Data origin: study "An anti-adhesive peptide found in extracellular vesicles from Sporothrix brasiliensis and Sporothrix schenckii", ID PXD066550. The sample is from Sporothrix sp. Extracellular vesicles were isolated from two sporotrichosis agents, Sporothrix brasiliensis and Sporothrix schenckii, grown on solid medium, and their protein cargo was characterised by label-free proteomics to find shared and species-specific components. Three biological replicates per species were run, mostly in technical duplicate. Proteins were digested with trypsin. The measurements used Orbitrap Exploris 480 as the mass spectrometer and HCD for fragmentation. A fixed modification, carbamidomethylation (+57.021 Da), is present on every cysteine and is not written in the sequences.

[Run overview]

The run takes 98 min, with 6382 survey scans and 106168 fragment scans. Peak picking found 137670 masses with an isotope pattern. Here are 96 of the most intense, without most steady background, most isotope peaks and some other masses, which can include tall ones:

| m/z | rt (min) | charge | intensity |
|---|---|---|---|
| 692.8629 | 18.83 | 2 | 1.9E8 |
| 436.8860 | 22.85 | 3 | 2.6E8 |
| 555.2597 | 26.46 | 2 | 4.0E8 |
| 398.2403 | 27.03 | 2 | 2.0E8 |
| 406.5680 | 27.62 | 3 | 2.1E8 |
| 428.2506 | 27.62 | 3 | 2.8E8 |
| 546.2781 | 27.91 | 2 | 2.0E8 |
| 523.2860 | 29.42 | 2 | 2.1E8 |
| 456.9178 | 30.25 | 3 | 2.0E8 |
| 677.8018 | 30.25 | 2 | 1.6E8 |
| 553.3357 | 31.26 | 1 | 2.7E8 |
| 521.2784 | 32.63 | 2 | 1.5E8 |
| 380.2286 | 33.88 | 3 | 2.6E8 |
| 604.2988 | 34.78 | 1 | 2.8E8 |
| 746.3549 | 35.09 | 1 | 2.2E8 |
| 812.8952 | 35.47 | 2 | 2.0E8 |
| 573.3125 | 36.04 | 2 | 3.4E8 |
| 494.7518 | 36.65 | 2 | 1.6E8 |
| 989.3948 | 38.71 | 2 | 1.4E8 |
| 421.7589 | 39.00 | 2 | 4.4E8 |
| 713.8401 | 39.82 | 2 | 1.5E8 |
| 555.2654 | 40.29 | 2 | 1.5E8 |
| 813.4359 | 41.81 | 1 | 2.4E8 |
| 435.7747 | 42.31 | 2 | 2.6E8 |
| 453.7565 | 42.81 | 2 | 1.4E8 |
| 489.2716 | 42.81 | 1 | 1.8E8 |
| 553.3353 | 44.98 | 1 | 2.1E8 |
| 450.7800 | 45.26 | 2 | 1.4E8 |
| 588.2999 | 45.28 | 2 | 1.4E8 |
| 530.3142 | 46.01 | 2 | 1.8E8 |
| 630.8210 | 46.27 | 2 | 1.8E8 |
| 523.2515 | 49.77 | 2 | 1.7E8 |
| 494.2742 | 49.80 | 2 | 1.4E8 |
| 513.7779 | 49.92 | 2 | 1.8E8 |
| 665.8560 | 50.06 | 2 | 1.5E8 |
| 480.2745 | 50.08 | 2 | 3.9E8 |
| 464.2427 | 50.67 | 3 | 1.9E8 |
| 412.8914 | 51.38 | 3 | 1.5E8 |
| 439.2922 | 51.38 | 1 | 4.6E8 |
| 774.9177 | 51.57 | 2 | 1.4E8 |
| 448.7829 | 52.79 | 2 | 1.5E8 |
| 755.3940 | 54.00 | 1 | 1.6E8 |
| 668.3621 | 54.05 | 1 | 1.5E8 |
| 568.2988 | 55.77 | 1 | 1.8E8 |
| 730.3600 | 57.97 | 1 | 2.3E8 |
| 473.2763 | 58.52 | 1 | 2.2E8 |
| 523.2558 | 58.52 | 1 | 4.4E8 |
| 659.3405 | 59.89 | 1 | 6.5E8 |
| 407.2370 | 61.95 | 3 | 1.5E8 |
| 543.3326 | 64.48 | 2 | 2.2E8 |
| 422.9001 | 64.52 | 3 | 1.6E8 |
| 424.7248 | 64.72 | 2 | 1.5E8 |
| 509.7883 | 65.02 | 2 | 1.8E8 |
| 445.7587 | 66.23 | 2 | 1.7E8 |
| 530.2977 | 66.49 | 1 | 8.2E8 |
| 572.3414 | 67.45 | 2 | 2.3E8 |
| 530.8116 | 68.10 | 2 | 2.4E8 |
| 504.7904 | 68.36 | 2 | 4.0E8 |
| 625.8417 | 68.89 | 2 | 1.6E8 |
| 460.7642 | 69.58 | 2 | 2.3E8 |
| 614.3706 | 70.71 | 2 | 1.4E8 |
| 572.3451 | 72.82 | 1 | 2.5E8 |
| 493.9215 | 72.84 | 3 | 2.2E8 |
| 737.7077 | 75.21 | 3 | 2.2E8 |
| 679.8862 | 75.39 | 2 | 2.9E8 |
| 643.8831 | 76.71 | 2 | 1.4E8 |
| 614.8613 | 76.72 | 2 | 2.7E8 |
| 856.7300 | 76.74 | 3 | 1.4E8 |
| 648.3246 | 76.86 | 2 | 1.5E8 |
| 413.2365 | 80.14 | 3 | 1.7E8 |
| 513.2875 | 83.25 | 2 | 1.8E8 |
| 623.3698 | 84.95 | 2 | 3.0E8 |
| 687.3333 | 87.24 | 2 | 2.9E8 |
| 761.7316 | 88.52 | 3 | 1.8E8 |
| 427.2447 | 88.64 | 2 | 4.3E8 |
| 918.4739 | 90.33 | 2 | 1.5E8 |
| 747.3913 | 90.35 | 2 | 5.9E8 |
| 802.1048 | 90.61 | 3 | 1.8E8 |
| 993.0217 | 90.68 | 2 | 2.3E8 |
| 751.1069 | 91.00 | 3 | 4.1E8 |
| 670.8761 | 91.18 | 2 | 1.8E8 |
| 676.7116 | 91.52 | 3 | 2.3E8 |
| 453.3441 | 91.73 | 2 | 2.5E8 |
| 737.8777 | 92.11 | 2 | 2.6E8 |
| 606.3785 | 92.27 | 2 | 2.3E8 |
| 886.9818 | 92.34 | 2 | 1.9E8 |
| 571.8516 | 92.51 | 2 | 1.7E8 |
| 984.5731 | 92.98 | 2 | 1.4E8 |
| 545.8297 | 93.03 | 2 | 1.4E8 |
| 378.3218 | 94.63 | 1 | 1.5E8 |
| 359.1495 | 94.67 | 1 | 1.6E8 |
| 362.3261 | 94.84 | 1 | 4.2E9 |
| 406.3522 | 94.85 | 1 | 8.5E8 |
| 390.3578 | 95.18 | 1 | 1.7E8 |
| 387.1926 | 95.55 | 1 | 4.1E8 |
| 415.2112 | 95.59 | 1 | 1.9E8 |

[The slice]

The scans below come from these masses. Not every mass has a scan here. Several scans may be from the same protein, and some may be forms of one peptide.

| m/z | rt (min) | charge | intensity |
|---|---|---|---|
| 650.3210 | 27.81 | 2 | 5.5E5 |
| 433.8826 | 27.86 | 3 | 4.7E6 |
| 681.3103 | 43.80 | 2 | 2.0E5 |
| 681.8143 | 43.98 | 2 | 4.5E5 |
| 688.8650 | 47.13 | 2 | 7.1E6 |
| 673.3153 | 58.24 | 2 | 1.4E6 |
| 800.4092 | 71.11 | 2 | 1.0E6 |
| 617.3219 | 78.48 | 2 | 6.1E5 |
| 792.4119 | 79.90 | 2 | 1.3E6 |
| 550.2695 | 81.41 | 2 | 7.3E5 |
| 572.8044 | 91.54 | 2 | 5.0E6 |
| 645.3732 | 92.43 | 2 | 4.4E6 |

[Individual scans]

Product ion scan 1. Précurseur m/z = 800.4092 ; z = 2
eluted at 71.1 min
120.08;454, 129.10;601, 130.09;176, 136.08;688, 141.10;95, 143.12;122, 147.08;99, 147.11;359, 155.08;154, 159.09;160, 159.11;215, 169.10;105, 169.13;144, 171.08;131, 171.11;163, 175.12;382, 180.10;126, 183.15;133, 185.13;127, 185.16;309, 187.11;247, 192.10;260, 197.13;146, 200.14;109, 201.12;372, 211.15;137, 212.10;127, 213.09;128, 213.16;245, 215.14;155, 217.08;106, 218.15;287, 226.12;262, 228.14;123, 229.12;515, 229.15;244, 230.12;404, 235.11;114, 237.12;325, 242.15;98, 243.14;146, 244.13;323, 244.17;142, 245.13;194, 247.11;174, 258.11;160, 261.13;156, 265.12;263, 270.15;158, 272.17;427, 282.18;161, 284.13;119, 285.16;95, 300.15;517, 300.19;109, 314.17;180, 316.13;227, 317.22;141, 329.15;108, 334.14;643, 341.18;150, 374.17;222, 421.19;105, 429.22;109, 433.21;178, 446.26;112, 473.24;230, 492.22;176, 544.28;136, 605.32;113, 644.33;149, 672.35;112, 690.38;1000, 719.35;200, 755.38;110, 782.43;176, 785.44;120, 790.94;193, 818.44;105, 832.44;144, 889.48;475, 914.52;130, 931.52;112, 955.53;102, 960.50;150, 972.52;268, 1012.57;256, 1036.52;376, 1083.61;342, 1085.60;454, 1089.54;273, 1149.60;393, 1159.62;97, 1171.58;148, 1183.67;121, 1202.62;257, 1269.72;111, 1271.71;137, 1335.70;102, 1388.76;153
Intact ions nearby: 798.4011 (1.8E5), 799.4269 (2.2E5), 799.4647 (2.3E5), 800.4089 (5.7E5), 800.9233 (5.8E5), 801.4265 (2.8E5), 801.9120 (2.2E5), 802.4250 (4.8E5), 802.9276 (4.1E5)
Fragment annotation: [(120.08, "F immonium"), (129.10, "y1-H2O"), (130.09, "y1-NH3"), (136.08, "Y immonium"), (147.11, "y1"), (200.14, "y2-H2O"), (201.12, "y2-NH3"), (218.15, "y2"), (237.12, "a2"), (247.11, "b2-H2O"), (265.12, "b2"), (300.15, "internal EVA"), (300.19, "y3-NH3"), (317.22, "y3"), (334.14, "b3-H2O"), (374.17, "internal PFE"), (433.21, "b4-H2O"), (446.26, "y4"), (473.24, "internal PFEV"), (690.38, "y6"), (818.44, "y7"), (889.48, "y8"), (972.52, "y9-CH4SO"), (1036.52, "y9"), (1085.60, "y10-CH4SO"), (1149.60, "y10"), (1335.70, "y12")]
Candidates:
1. YTSVLM[Oxidation]AQPFEVAK: 99%

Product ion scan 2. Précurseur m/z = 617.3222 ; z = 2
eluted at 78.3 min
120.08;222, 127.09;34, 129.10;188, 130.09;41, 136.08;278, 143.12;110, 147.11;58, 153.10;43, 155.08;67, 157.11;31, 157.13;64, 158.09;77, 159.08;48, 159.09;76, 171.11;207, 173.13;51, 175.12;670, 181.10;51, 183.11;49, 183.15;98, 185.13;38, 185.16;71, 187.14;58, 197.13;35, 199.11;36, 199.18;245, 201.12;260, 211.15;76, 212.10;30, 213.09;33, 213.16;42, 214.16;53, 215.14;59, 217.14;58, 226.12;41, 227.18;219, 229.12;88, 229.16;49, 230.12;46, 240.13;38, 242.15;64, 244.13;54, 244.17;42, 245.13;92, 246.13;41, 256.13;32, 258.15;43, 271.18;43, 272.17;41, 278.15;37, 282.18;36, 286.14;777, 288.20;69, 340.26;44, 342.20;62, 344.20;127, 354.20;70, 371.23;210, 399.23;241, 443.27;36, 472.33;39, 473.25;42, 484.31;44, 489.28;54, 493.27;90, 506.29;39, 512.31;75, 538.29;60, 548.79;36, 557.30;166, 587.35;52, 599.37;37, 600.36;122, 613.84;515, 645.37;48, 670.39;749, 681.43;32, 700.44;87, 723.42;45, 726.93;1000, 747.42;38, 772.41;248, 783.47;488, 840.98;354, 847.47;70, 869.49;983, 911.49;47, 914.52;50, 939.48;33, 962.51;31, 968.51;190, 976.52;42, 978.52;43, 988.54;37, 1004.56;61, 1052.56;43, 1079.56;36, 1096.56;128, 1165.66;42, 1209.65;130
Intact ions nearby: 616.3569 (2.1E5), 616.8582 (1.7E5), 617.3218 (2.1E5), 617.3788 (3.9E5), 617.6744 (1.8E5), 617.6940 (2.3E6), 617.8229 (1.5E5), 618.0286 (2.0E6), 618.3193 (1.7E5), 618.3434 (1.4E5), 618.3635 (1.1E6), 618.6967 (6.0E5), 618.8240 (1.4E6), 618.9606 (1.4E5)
Fragment annotation: [(157.11, "y1-H2O"), (158.09, "y1-NH3"), (159.08, "b2"), (175.12, "y1"), (256.13, "b3"), (271.18, "y2-NH3"), (288.20, "y2"), (472.33, "y4"), (506.29, "y9-CH4SO 2+"), (538.29, "y9 2+"), (587.35, "y5"), (700.44, "y6"), (783.47, "y7-CH4SO"), (847.47, "y7"), (914.52, "y8-CH4SO")]
Candidates:
1. TGPMM[Oxidation]LDALIR: 85%
Probable second peptide in the scan: IGDILILQGRPCQVIR (3+, m/z 617.69): b2 171.11, b3 286.14, b4 399.23, b5 512.31, y6 772.41

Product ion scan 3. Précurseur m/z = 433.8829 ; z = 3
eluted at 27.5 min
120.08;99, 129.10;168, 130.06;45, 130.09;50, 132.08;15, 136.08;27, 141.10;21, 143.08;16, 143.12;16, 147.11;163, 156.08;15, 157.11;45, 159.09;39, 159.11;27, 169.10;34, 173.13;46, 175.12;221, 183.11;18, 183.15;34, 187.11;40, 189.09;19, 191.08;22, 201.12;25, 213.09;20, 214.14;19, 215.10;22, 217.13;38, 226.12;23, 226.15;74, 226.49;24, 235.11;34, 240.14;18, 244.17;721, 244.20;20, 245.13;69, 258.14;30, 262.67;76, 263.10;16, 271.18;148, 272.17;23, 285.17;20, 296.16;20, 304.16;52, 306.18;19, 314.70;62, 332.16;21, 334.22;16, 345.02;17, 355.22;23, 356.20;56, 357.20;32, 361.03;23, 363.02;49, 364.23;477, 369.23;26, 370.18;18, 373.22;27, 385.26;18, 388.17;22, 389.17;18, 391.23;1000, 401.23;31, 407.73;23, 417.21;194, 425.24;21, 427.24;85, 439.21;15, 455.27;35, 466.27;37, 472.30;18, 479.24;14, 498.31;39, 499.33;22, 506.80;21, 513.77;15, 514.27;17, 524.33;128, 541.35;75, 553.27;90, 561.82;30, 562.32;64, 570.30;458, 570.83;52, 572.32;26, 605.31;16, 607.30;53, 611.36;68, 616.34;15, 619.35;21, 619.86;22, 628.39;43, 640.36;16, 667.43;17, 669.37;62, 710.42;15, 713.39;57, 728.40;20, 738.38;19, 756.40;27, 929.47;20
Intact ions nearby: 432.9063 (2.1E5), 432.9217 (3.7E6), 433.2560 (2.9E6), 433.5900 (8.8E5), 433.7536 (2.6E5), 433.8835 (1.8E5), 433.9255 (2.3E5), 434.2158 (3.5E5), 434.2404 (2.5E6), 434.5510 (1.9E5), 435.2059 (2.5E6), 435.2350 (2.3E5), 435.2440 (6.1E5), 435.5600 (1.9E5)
Fragment annotation: [(157.11, "y1-H2O"), (159.09, "W immonium"), (175.12, "y1"), (272.17, "y2"), (357.20, "y6 2+"), (407.73, "y7 2+"), (513.77, "y9 2+"), (616.34, "y5"), (713.39, "y6"), (929.47, "y8")]
Candidates:
1. WSPDTPSEKPR: 90%

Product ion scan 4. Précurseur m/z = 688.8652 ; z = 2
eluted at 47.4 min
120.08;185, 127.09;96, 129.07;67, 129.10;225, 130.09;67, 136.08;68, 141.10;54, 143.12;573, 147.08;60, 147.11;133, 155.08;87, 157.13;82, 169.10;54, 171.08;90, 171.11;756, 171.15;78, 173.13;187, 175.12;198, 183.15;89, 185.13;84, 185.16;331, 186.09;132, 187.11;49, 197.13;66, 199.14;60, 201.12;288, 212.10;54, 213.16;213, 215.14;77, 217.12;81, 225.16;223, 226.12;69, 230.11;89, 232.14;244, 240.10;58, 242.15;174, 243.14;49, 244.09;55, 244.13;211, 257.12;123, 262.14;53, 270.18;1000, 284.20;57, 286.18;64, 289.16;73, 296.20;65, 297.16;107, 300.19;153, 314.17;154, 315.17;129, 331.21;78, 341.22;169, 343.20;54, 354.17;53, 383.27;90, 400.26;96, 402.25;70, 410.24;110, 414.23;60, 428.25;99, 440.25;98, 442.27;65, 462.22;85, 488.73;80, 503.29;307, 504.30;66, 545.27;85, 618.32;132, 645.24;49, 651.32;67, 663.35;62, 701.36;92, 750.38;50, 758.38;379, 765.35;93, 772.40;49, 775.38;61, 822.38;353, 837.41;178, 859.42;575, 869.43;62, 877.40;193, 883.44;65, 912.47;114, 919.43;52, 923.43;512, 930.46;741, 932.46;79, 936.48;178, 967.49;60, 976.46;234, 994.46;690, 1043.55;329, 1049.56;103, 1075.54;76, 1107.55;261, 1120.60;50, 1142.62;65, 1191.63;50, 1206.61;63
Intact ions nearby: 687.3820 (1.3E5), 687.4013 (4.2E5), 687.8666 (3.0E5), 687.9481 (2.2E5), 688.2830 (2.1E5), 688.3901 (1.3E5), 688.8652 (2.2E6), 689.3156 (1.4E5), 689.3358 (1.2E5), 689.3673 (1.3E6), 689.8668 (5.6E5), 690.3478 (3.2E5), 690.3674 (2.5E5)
Fragment annotation: [(136.08, "Y immonium"), (175.12, "y1"), (186.09, "b2"), (240.10, "b3-NH3"), (257.12, "b3"), (663.35, "y5"), (750.38, "y6"), (837.41, "y7"), (936.48, "y8"), (1049.56, "y9"), (1120.60, "y10"), (1191.63, "y11")]
Candidates:
1. GQAALVSSPEYVR: 90%

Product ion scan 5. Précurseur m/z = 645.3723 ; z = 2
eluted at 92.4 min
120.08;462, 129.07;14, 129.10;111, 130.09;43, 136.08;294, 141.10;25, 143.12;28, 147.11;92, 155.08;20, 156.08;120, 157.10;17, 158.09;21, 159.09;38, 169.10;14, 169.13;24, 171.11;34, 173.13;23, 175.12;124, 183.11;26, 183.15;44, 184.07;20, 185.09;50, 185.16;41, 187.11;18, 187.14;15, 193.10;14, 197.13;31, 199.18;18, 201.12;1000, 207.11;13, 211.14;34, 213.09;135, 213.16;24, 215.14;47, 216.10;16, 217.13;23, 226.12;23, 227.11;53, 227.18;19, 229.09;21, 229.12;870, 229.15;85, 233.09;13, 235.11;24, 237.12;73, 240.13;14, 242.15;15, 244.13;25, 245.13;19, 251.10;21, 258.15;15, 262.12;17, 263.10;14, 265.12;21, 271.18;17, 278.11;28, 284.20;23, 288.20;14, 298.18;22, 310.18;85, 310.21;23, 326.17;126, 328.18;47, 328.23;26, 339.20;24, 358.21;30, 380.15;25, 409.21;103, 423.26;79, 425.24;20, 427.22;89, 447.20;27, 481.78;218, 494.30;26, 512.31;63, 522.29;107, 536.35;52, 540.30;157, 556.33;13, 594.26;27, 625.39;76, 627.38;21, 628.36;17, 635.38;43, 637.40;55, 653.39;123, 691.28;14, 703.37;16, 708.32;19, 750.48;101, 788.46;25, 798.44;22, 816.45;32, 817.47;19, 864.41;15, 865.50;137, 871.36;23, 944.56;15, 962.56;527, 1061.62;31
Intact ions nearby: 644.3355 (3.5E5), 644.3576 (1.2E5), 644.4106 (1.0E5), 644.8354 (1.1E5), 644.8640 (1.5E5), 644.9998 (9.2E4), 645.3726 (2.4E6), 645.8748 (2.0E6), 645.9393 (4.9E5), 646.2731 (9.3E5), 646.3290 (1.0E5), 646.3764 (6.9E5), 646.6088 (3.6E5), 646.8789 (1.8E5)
Fragment annotation: [(129.10, "y1-H2O"), (130.09, "y1-NH3"), (136.08, "Y immonium"), (147.11, "y1"), (169.13, "internal VP-CO"), (185.09, "internal PD-CO"), (185.16, "internal LV-CO"), (187.14, "internal LT-CO"), (197.13, "internal VP"), (199.18, "internal LL-CO"), (201.12, "a2"), (213.09, "internal PD"), (213.16, "internal LV"), (215.14, "internal LT"), (227.18, "internal LL"), (229.12, "b2"), (310.18, "y2"), (310.21, "internal LVP"), (326.17, "internal PDL"), (423.26, "y3"), (425.24, "b4"), (427.22, "internal PDLT"), (481.78, "y8 2+"), (536.35, "y4"), (540.30, "internal PDLTL"), (637.40, "y5"), (653.39, "internal PDLTLL"), (750.48, "y6"), (865.50, "y7"), (962.56, "y8"), (1061.62, "y9")]
Candidates:
1. DLVPDLTLLYK: 99%

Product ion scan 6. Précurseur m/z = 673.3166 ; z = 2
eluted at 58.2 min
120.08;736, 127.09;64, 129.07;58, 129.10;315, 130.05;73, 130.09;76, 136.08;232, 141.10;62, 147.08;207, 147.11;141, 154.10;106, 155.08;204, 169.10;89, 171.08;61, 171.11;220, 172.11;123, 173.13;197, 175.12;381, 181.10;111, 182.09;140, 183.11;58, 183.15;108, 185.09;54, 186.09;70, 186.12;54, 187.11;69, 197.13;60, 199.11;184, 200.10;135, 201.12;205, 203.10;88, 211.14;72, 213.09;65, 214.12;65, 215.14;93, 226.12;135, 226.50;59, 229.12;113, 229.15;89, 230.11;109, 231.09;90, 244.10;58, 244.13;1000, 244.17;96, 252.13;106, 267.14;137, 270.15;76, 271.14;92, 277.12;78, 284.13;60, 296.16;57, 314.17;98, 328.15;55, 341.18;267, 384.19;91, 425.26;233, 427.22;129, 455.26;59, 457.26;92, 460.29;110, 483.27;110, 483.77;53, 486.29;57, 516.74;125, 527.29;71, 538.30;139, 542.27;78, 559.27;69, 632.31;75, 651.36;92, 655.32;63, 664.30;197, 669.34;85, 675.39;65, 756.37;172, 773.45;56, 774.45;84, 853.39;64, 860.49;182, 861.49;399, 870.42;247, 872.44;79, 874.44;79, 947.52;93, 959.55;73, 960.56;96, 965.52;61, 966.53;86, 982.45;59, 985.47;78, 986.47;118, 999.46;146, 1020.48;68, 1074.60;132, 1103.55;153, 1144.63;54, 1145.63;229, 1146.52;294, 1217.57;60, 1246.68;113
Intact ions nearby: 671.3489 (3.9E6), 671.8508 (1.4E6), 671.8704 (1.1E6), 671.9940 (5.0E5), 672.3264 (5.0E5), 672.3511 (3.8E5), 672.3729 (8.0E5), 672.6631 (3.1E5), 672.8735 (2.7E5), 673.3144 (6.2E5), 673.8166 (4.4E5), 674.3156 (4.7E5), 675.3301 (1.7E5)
Fragment annotation: [(120.08, "F immonium"), (136.08, "Y immonium"), (172.11, "a2"), (175.12, "y1"), (182.09, "b2-H2O"), (200.10, "b2"), (538.30, "y4"), (664.30, "precursor-H2O 2+"), (669.34, "y5"), (756.37, "y6"), (853.39, "y7-NH3"), (870.42, "y7"), (999.46, "y8"), (1146.52, "y9"), (1217.57, "y10")]
Candidates:
1. QAFENSMSLYR: 99%

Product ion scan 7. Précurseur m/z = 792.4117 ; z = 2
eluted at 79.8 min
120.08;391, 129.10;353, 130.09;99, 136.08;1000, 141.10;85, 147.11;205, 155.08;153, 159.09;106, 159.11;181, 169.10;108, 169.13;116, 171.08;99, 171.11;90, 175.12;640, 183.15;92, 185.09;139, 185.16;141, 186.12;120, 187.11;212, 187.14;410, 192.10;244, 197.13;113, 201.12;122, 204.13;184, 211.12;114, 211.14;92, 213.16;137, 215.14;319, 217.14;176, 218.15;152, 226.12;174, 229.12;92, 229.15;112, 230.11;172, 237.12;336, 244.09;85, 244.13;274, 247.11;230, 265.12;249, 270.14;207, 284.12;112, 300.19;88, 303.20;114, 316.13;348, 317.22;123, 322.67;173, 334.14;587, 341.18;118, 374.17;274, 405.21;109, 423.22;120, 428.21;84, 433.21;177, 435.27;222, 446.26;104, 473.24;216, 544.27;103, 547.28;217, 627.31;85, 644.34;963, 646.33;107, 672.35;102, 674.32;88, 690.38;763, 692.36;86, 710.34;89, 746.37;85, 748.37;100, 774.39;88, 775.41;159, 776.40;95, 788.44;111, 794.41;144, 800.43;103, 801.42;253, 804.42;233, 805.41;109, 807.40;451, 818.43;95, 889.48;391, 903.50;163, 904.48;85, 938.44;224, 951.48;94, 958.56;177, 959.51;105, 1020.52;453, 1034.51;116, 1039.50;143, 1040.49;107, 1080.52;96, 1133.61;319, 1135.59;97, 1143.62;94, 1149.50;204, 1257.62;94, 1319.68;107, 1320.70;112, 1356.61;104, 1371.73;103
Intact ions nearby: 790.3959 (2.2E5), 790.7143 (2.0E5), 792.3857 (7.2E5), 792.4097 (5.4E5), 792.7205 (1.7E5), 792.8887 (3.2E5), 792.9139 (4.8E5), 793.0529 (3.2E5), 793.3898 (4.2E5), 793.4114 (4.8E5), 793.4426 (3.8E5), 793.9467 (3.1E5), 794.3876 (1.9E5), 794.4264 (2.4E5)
Against scan 1, this peptide measures about 16.00 Da lighter. The peaks in common include scan 1's b2, y1, y2, y3, y4, y6 and y8. Shifted by that mass: that scan's y9 to 1020.52, y10 to 1133.61.
Fragment annotation: [(120.08, "F immonium"), (129.10, "y1-H2O"), (130.09, "y1-NH3"), (136.08, "Y immonium"), (147.11, "y1"), (201.12, "y2-NH3"), (218.15, "y2"), (237.12, "a2"), (247.11, "b2-H2O"), (265.12, "b2"), (300.19, "y3-NH3"), (317.22, "y3"), (334.14, "b3-H2O"), (374.17, "internal PFE"), (433.21, "b4-H2O"), (446.26, "y4"), (473.24, "internal PFEV"), (544.27, "internal PFEVA"), (690.38, "y6"), (748.37, "b7-H2O"), (800.43, "y7-H2O"), (801.42, "y7-NH3"), (889.48, "y8"), (1020.52, "y9"), (1133.61, "y10")]
Candidates:
1. YTSVLMAQPFEVAK: 99%
Probable second peptide in the scan: KDLYGNIVMSGGTTMYPGLSDR (3+, m/z 792.38): y1 175.12, b2 244.13, y5 547.28, y6 644.34, b7 804.42, y7 807.40, y8 938.44

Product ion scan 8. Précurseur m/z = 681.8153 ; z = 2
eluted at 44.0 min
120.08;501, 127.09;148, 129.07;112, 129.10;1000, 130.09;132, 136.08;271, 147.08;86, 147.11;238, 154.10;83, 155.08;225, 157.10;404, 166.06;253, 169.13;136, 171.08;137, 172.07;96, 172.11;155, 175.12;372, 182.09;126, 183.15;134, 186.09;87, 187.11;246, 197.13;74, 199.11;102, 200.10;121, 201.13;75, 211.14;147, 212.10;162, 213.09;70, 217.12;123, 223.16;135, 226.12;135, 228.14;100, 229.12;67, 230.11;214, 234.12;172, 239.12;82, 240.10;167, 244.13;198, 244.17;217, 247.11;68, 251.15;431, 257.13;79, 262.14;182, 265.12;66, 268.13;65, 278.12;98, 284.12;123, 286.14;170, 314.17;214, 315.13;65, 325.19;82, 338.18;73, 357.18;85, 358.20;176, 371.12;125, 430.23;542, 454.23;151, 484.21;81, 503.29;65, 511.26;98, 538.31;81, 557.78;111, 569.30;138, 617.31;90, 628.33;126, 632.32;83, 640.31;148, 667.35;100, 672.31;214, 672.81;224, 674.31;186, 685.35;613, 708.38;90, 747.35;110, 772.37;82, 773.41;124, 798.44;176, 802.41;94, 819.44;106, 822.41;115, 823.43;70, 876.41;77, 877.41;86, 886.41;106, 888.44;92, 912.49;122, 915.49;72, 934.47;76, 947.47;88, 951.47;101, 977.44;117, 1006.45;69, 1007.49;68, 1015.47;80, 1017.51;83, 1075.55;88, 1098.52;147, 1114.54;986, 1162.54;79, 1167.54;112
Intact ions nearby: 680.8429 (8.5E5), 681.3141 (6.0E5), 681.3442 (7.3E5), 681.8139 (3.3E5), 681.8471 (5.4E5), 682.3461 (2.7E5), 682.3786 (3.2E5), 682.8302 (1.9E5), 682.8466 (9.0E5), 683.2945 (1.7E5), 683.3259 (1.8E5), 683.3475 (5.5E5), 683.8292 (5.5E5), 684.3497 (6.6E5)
Fragment annotation: [(120.08, "F immonium"), (136.08, "Y immonium"), (172.11, "a2"), (175.12, "y1"), (182.09, "b2-H2O"), (200.10, "b2"), (338.18, "y2"), (538.31, "y4"), (672.31, "precursor-H2O 2+"), (672.81, "precursor-NH3 2+"), (685.35, "y5"), (708.38, "y6-CH4SO"), (772.37, "y6"), (822.41, "y7-CH4SO"), (886.41, "y7"), (951.47, "y8-CH4SO"), (1006.45, "b9-H2O"), (1015.47, "y8"), (1098.52, "y9-CH4SO"), (1162.54, "y9")]
Candidates:
1. QAFENSM[Oxidation]SLYR isolated at M+1: 85%

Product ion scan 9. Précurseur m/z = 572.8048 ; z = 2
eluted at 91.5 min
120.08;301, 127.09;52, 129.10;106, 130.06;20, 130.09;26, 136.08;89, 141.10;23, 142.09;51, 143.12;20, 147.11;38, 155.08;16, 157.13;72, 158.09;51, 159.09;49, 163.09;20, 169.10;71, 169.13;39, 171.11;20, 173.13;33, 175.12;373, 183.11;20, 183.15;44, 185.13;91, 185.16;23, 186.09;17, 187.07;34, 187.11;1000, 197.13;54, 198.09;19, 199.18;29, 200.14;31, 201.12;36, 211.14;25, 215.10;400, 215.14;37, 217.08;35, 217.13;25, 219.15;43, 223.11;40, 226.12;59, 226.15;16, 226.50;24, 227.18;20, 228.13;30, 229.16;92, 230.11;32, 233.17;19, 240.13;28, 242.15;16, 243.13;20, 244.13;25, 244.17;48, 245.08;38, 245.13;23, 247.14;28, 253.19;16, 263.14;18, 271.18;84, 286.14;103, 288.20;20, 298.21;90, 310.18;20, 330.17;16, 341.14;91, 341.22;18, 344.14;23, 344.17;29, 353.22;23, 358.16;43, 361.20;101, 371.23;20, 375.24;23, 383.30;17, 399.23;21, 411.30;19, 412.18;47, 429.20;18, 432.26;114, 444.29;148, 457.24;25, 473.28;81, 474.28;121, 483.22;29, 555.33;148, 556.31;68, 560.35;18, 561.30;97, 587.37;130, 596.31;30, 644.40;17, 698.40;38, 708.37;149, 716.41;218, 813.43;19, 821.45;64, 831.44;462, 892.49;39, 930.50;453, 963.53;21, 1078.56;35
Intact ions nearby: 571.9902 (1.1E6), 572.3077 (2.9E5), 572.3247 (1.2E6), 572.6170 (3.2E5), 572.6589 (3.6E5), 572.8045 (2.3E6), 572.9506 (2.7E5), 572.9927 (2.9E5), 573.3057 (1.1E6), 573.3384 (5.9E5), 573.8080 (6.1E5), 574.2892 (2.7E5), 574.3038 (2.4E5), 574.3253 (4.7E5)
Fragment annotation: [(158.09, "y1-NH3"), (159.09, "W immonium"), (175.12, "y1"), (187.11, "a2"), (199.18, "internal LI-CO"), (215.10, "b2"), (215.14, "internal EL-CO"), (217.08, "internal DE-CO"), (227.18, "internal LI"), (243.13, "internal EL"), (245.08, "internal DE"), (344.17, "y2-NH3"), (358.16, "internal DEL"), (361.20, "y2"), (429.20, "b4"), (457.24, "y7-NH3 2+"), (474.28, "y3"), (587.37, "y4"), (698.40, "y5-H2O"), (716.41, "y5"), (813.43, "y6-H2O"), (831.44, "y6"), (930.50, "y7")]
Candidates:
1. DVVDELIWR: 99%

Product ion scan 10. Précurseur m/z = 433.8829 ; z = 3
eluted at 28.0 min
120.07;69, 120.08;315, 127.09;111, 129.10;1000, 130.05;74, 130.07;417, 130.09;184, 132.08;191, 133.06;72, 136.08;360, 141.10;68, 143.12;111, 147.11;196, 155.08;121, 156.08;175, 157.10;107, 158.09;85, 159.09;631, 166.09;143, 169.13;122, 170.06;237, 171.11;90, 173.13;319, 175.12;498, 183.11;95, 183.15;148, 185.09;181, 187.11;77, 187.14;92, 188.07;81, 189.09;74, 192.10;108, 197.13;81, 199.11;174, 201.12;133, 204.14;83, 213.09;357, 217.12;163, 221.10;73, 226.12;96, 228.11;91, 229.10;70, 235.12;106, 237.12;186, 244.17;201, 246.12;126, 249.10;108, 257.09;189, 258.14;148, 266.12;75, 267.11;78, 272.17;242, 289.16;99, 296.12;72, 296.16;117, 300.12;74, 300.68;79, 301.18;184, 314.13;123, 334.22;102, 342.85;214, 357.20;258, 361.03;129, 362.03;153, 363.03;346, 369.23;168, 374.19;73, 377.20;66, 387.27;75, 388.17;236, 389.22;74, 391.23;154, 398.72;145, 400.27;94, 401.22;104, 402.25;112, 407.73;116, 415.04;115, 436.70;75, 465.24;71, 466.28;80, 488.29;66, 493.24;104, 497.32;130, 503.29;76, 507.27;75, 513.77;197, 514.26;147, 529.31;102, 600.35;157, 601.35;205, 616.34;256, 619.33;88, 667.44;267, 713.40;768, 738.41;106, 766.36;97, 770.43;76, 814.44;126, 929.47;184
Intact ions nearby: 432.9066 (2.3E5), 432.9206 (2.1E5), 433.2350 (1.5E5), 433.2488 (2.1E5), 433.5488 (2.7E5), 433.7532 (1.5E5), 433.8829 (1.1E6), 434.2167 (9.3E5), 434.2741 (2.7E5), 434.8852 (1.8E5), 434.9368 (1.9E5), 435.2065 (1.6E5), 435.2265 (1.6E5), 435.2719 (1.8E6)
Same precursor as scan 3. Shared peaks include that scan's y1, y2, y5, y6, y6 2+, y7 2+, y8 and y9 2+.
Fragment annotation: [(158.09, "y1-NH3"), (159.09, "W immonium"), (175.12, "y1"), (246.12, "a2"), (272.17, "y2"), (296.12, "internal PDT-H2O"), (300.12, "internal SPD"), (314.13, "internal PDT"), (342.85, "y9 3+"), (357.20, "y6 2+"), (398.72, "y7-H2O 2+"), (400.27, "y3"), (407.73, "y7 2+"), (465.24, "y8 2+"), (513.77, "y9 2+"), (529.31, "y4"), (616.34, "y5"), (713.40, "y6"), (814.44, "y7"), (929.47, "y8")]
Candidates:
1. WSPDTPSEKPR: 99%

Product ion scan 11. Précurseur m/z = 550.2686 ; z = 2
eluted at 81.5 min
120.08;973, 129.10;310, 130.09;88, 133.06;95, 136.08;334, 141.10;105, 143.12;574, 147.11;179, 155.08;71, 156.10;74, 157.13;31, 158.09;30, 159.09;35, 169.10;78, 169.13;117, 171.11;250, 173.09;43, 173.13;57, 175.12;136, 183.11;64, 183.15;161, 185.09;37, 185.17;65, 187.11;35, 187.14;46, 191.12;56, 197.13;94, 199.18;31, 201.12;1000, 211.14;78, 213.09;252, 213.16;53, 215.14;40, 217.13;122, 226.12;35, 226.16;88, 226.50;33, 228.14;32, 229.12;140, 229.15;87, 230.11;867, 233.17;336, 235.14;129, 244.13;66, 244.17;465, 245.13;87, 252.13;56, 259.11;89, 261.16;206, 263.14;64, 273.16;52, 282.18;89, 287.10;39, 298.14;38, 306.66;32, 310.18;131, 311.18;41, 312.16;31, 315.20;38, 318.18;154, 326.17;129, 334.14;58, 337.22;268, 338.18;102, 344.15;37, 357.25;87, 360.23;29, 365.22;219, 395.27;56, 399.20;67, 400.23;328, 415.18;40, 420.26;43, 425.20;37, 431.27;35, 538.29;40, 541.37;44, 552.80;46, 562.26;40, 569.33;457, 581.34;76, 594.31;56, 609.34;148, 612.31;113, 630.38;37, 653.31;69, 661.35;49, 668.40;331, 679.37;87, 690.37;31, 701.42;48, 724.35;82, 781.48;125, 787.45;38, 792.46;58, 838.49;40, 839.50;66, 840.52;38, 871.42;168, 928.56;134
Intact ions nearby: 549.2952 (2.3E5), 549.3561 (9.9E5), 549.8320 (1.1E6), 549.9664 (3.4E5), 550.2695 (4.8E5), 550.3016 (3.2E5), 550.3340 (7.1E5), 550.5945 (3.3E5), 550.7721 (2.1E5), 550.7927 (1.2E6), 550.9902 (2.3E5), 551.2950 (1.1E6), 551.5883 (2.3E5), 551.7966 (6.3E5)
Fragment annotation: [(120.08, "F immonium"), (129.10, "y1-H2O"), (130.09, "y1-NH3"), (136.08, "Y immonium"), (147.11, "y1"), (201.12, "a2"), (229.12, "b2"), (310.18, "y2"), (334.14, "internal FAD"), (344.15, "internal DLD"), (415.18, "internal ADLD"), (425.20, "y3"), (538.29, "y4"), (653.31, "y5"), (724.35, "y6"), (871.42, "y7")]
Candidates:
1. DIFADLDYK: 99%
Probable second peptide in the scan: AVFIVPDLPK (2+, m/z 549.83): b2 171.11, y2 244.17, b3 318.18, y3 357.25, b4 431.27, y5 569.33, y6 668.40, y7 781.48, y8 928.56

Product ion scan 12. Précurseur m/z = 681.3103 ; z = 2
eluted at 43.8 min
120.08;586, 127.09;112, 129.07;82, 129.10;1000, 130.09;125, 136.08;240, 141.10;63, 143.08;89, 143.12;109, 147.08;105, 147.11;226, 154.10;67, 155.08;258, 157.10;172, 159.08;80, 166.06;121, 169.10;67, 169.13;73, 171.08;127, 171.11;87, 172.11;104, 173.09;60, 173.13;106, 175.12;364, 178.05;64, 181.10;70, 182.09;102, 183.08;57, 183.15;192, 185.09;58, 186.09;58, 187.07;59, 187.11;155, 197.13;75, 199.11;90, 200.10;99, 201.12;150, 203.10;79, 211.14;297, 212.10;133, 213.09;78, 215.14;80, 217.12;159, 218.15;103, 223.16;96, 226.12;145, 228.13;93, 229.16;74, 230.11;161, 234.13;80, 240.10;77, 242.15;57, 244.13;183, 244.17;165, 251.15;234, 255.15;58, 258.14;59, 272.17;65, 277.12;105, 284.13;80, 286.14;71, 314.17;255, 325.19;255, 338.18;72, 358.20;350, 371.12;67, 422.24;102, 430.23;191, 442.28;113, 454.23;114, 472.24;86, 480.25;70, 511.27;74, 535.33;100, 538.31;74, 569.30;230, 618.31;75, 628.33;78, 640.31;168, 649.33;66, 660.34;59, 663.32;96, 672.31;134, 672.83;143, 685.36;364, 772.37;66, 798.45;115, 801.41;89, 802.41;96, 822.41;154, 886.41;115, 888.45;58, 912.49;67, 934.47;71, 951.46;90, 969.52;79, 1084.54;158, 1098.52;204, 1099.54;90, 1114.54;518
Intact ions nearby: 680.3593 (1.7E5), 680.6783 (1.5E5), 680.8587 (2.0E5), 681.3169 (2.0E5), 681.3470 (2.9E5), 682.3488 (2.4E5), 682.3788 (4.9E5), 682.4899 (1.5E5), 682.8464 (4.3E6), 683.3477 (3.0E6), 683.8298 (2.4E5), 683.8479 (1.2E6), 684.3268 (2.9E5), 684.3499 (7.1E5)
Relative to scan 6, this peptide measures about 15.99 Da heavier. Recurring here: scan 6's b2, y1 and y4. Moved by the same mass: scan 6's y7 to 886.41.
Fragment annotation: [(120.08, "F immonium"), (136.08, "Y immonium"), (172.11, "a2"), (175.12, "y1"), (182.09, "b2-H2O"), (183.08, "b2-NH3"), (200.10, "b2"), (338.18, "y2"), (538.31, "y4"), (672.31, "precursor-H2O 2+"), (772.37, "y6"), (886.41, "y7"), (951.46, "y8-CH4SO")]
Candidates:
1. QAFENSM[Oxidation]SLYR: 90%

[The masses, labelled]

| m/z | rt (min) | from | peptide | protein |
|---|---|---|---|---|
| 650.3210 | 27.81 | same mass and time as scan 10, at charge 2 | WSPDTPSEKPR | SDH2 |
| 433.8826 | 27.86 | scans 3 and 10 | WSPDTPSEKPR | SDH2 |
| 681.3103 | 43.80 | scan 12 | QAFENSM[Oxidation]SLYR | SDH2 |
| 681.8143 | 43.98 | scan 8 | QAFENSM[Oxidation]SLYR isolated at M+1 | SDH2 |
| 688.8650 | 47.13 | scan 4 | GQAALVSSPEYVR | Mitochondrial fusion protein (A0ABP0B2F0) |
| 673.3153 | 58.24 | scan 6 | QAFENSMSLYR | SDH2 |
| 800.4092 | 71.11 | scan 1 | YTSVLM[Oxidation]AQPFEVAK | Mitochondrial fusion protein (A0ABP0B2F0) |
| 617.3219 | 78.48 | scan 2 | TGPMM[Oxidation]LDALIR | SDH2 |
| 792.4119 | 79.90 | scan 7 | YTSVLMAQPFEVAK | Mitochondrial fusion protein (A0ABP0B2F0) |
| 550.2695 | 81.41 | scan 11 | DIFADLDYK | Mitochondrial fusion protein (A0ABP0B2F0) |
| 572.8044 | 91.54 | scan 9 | DVVDELIWR | Mitochondrial fusion protein (A0ABP0B2F0) |
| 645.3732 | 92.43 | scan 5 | DLVPDLTLLYK | SDH2 |

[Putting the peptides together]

- Scans 1, 4, 7, 9 and 11: 4 peptides of Mitochondrial fusion protein (SEUCBS140593_001929, A0ABP0B2F0, Sporothrix eucalyptigena). These scans cover residues 55-63, 79-101 and 412-424 of its 543 residues.
- Scans 2, 3, 5, 6, 8, 10 and 12: 4 peptides of Succinate dehydrogenase [ubiquinone] iron-sulfur subunit, mitochondrial (SDH2, A0ABP0BL39, Sporothrix eucalyptigena). These scans cover residues 67-77, 88-98, 157-167 and 250-260 of its 290 residues.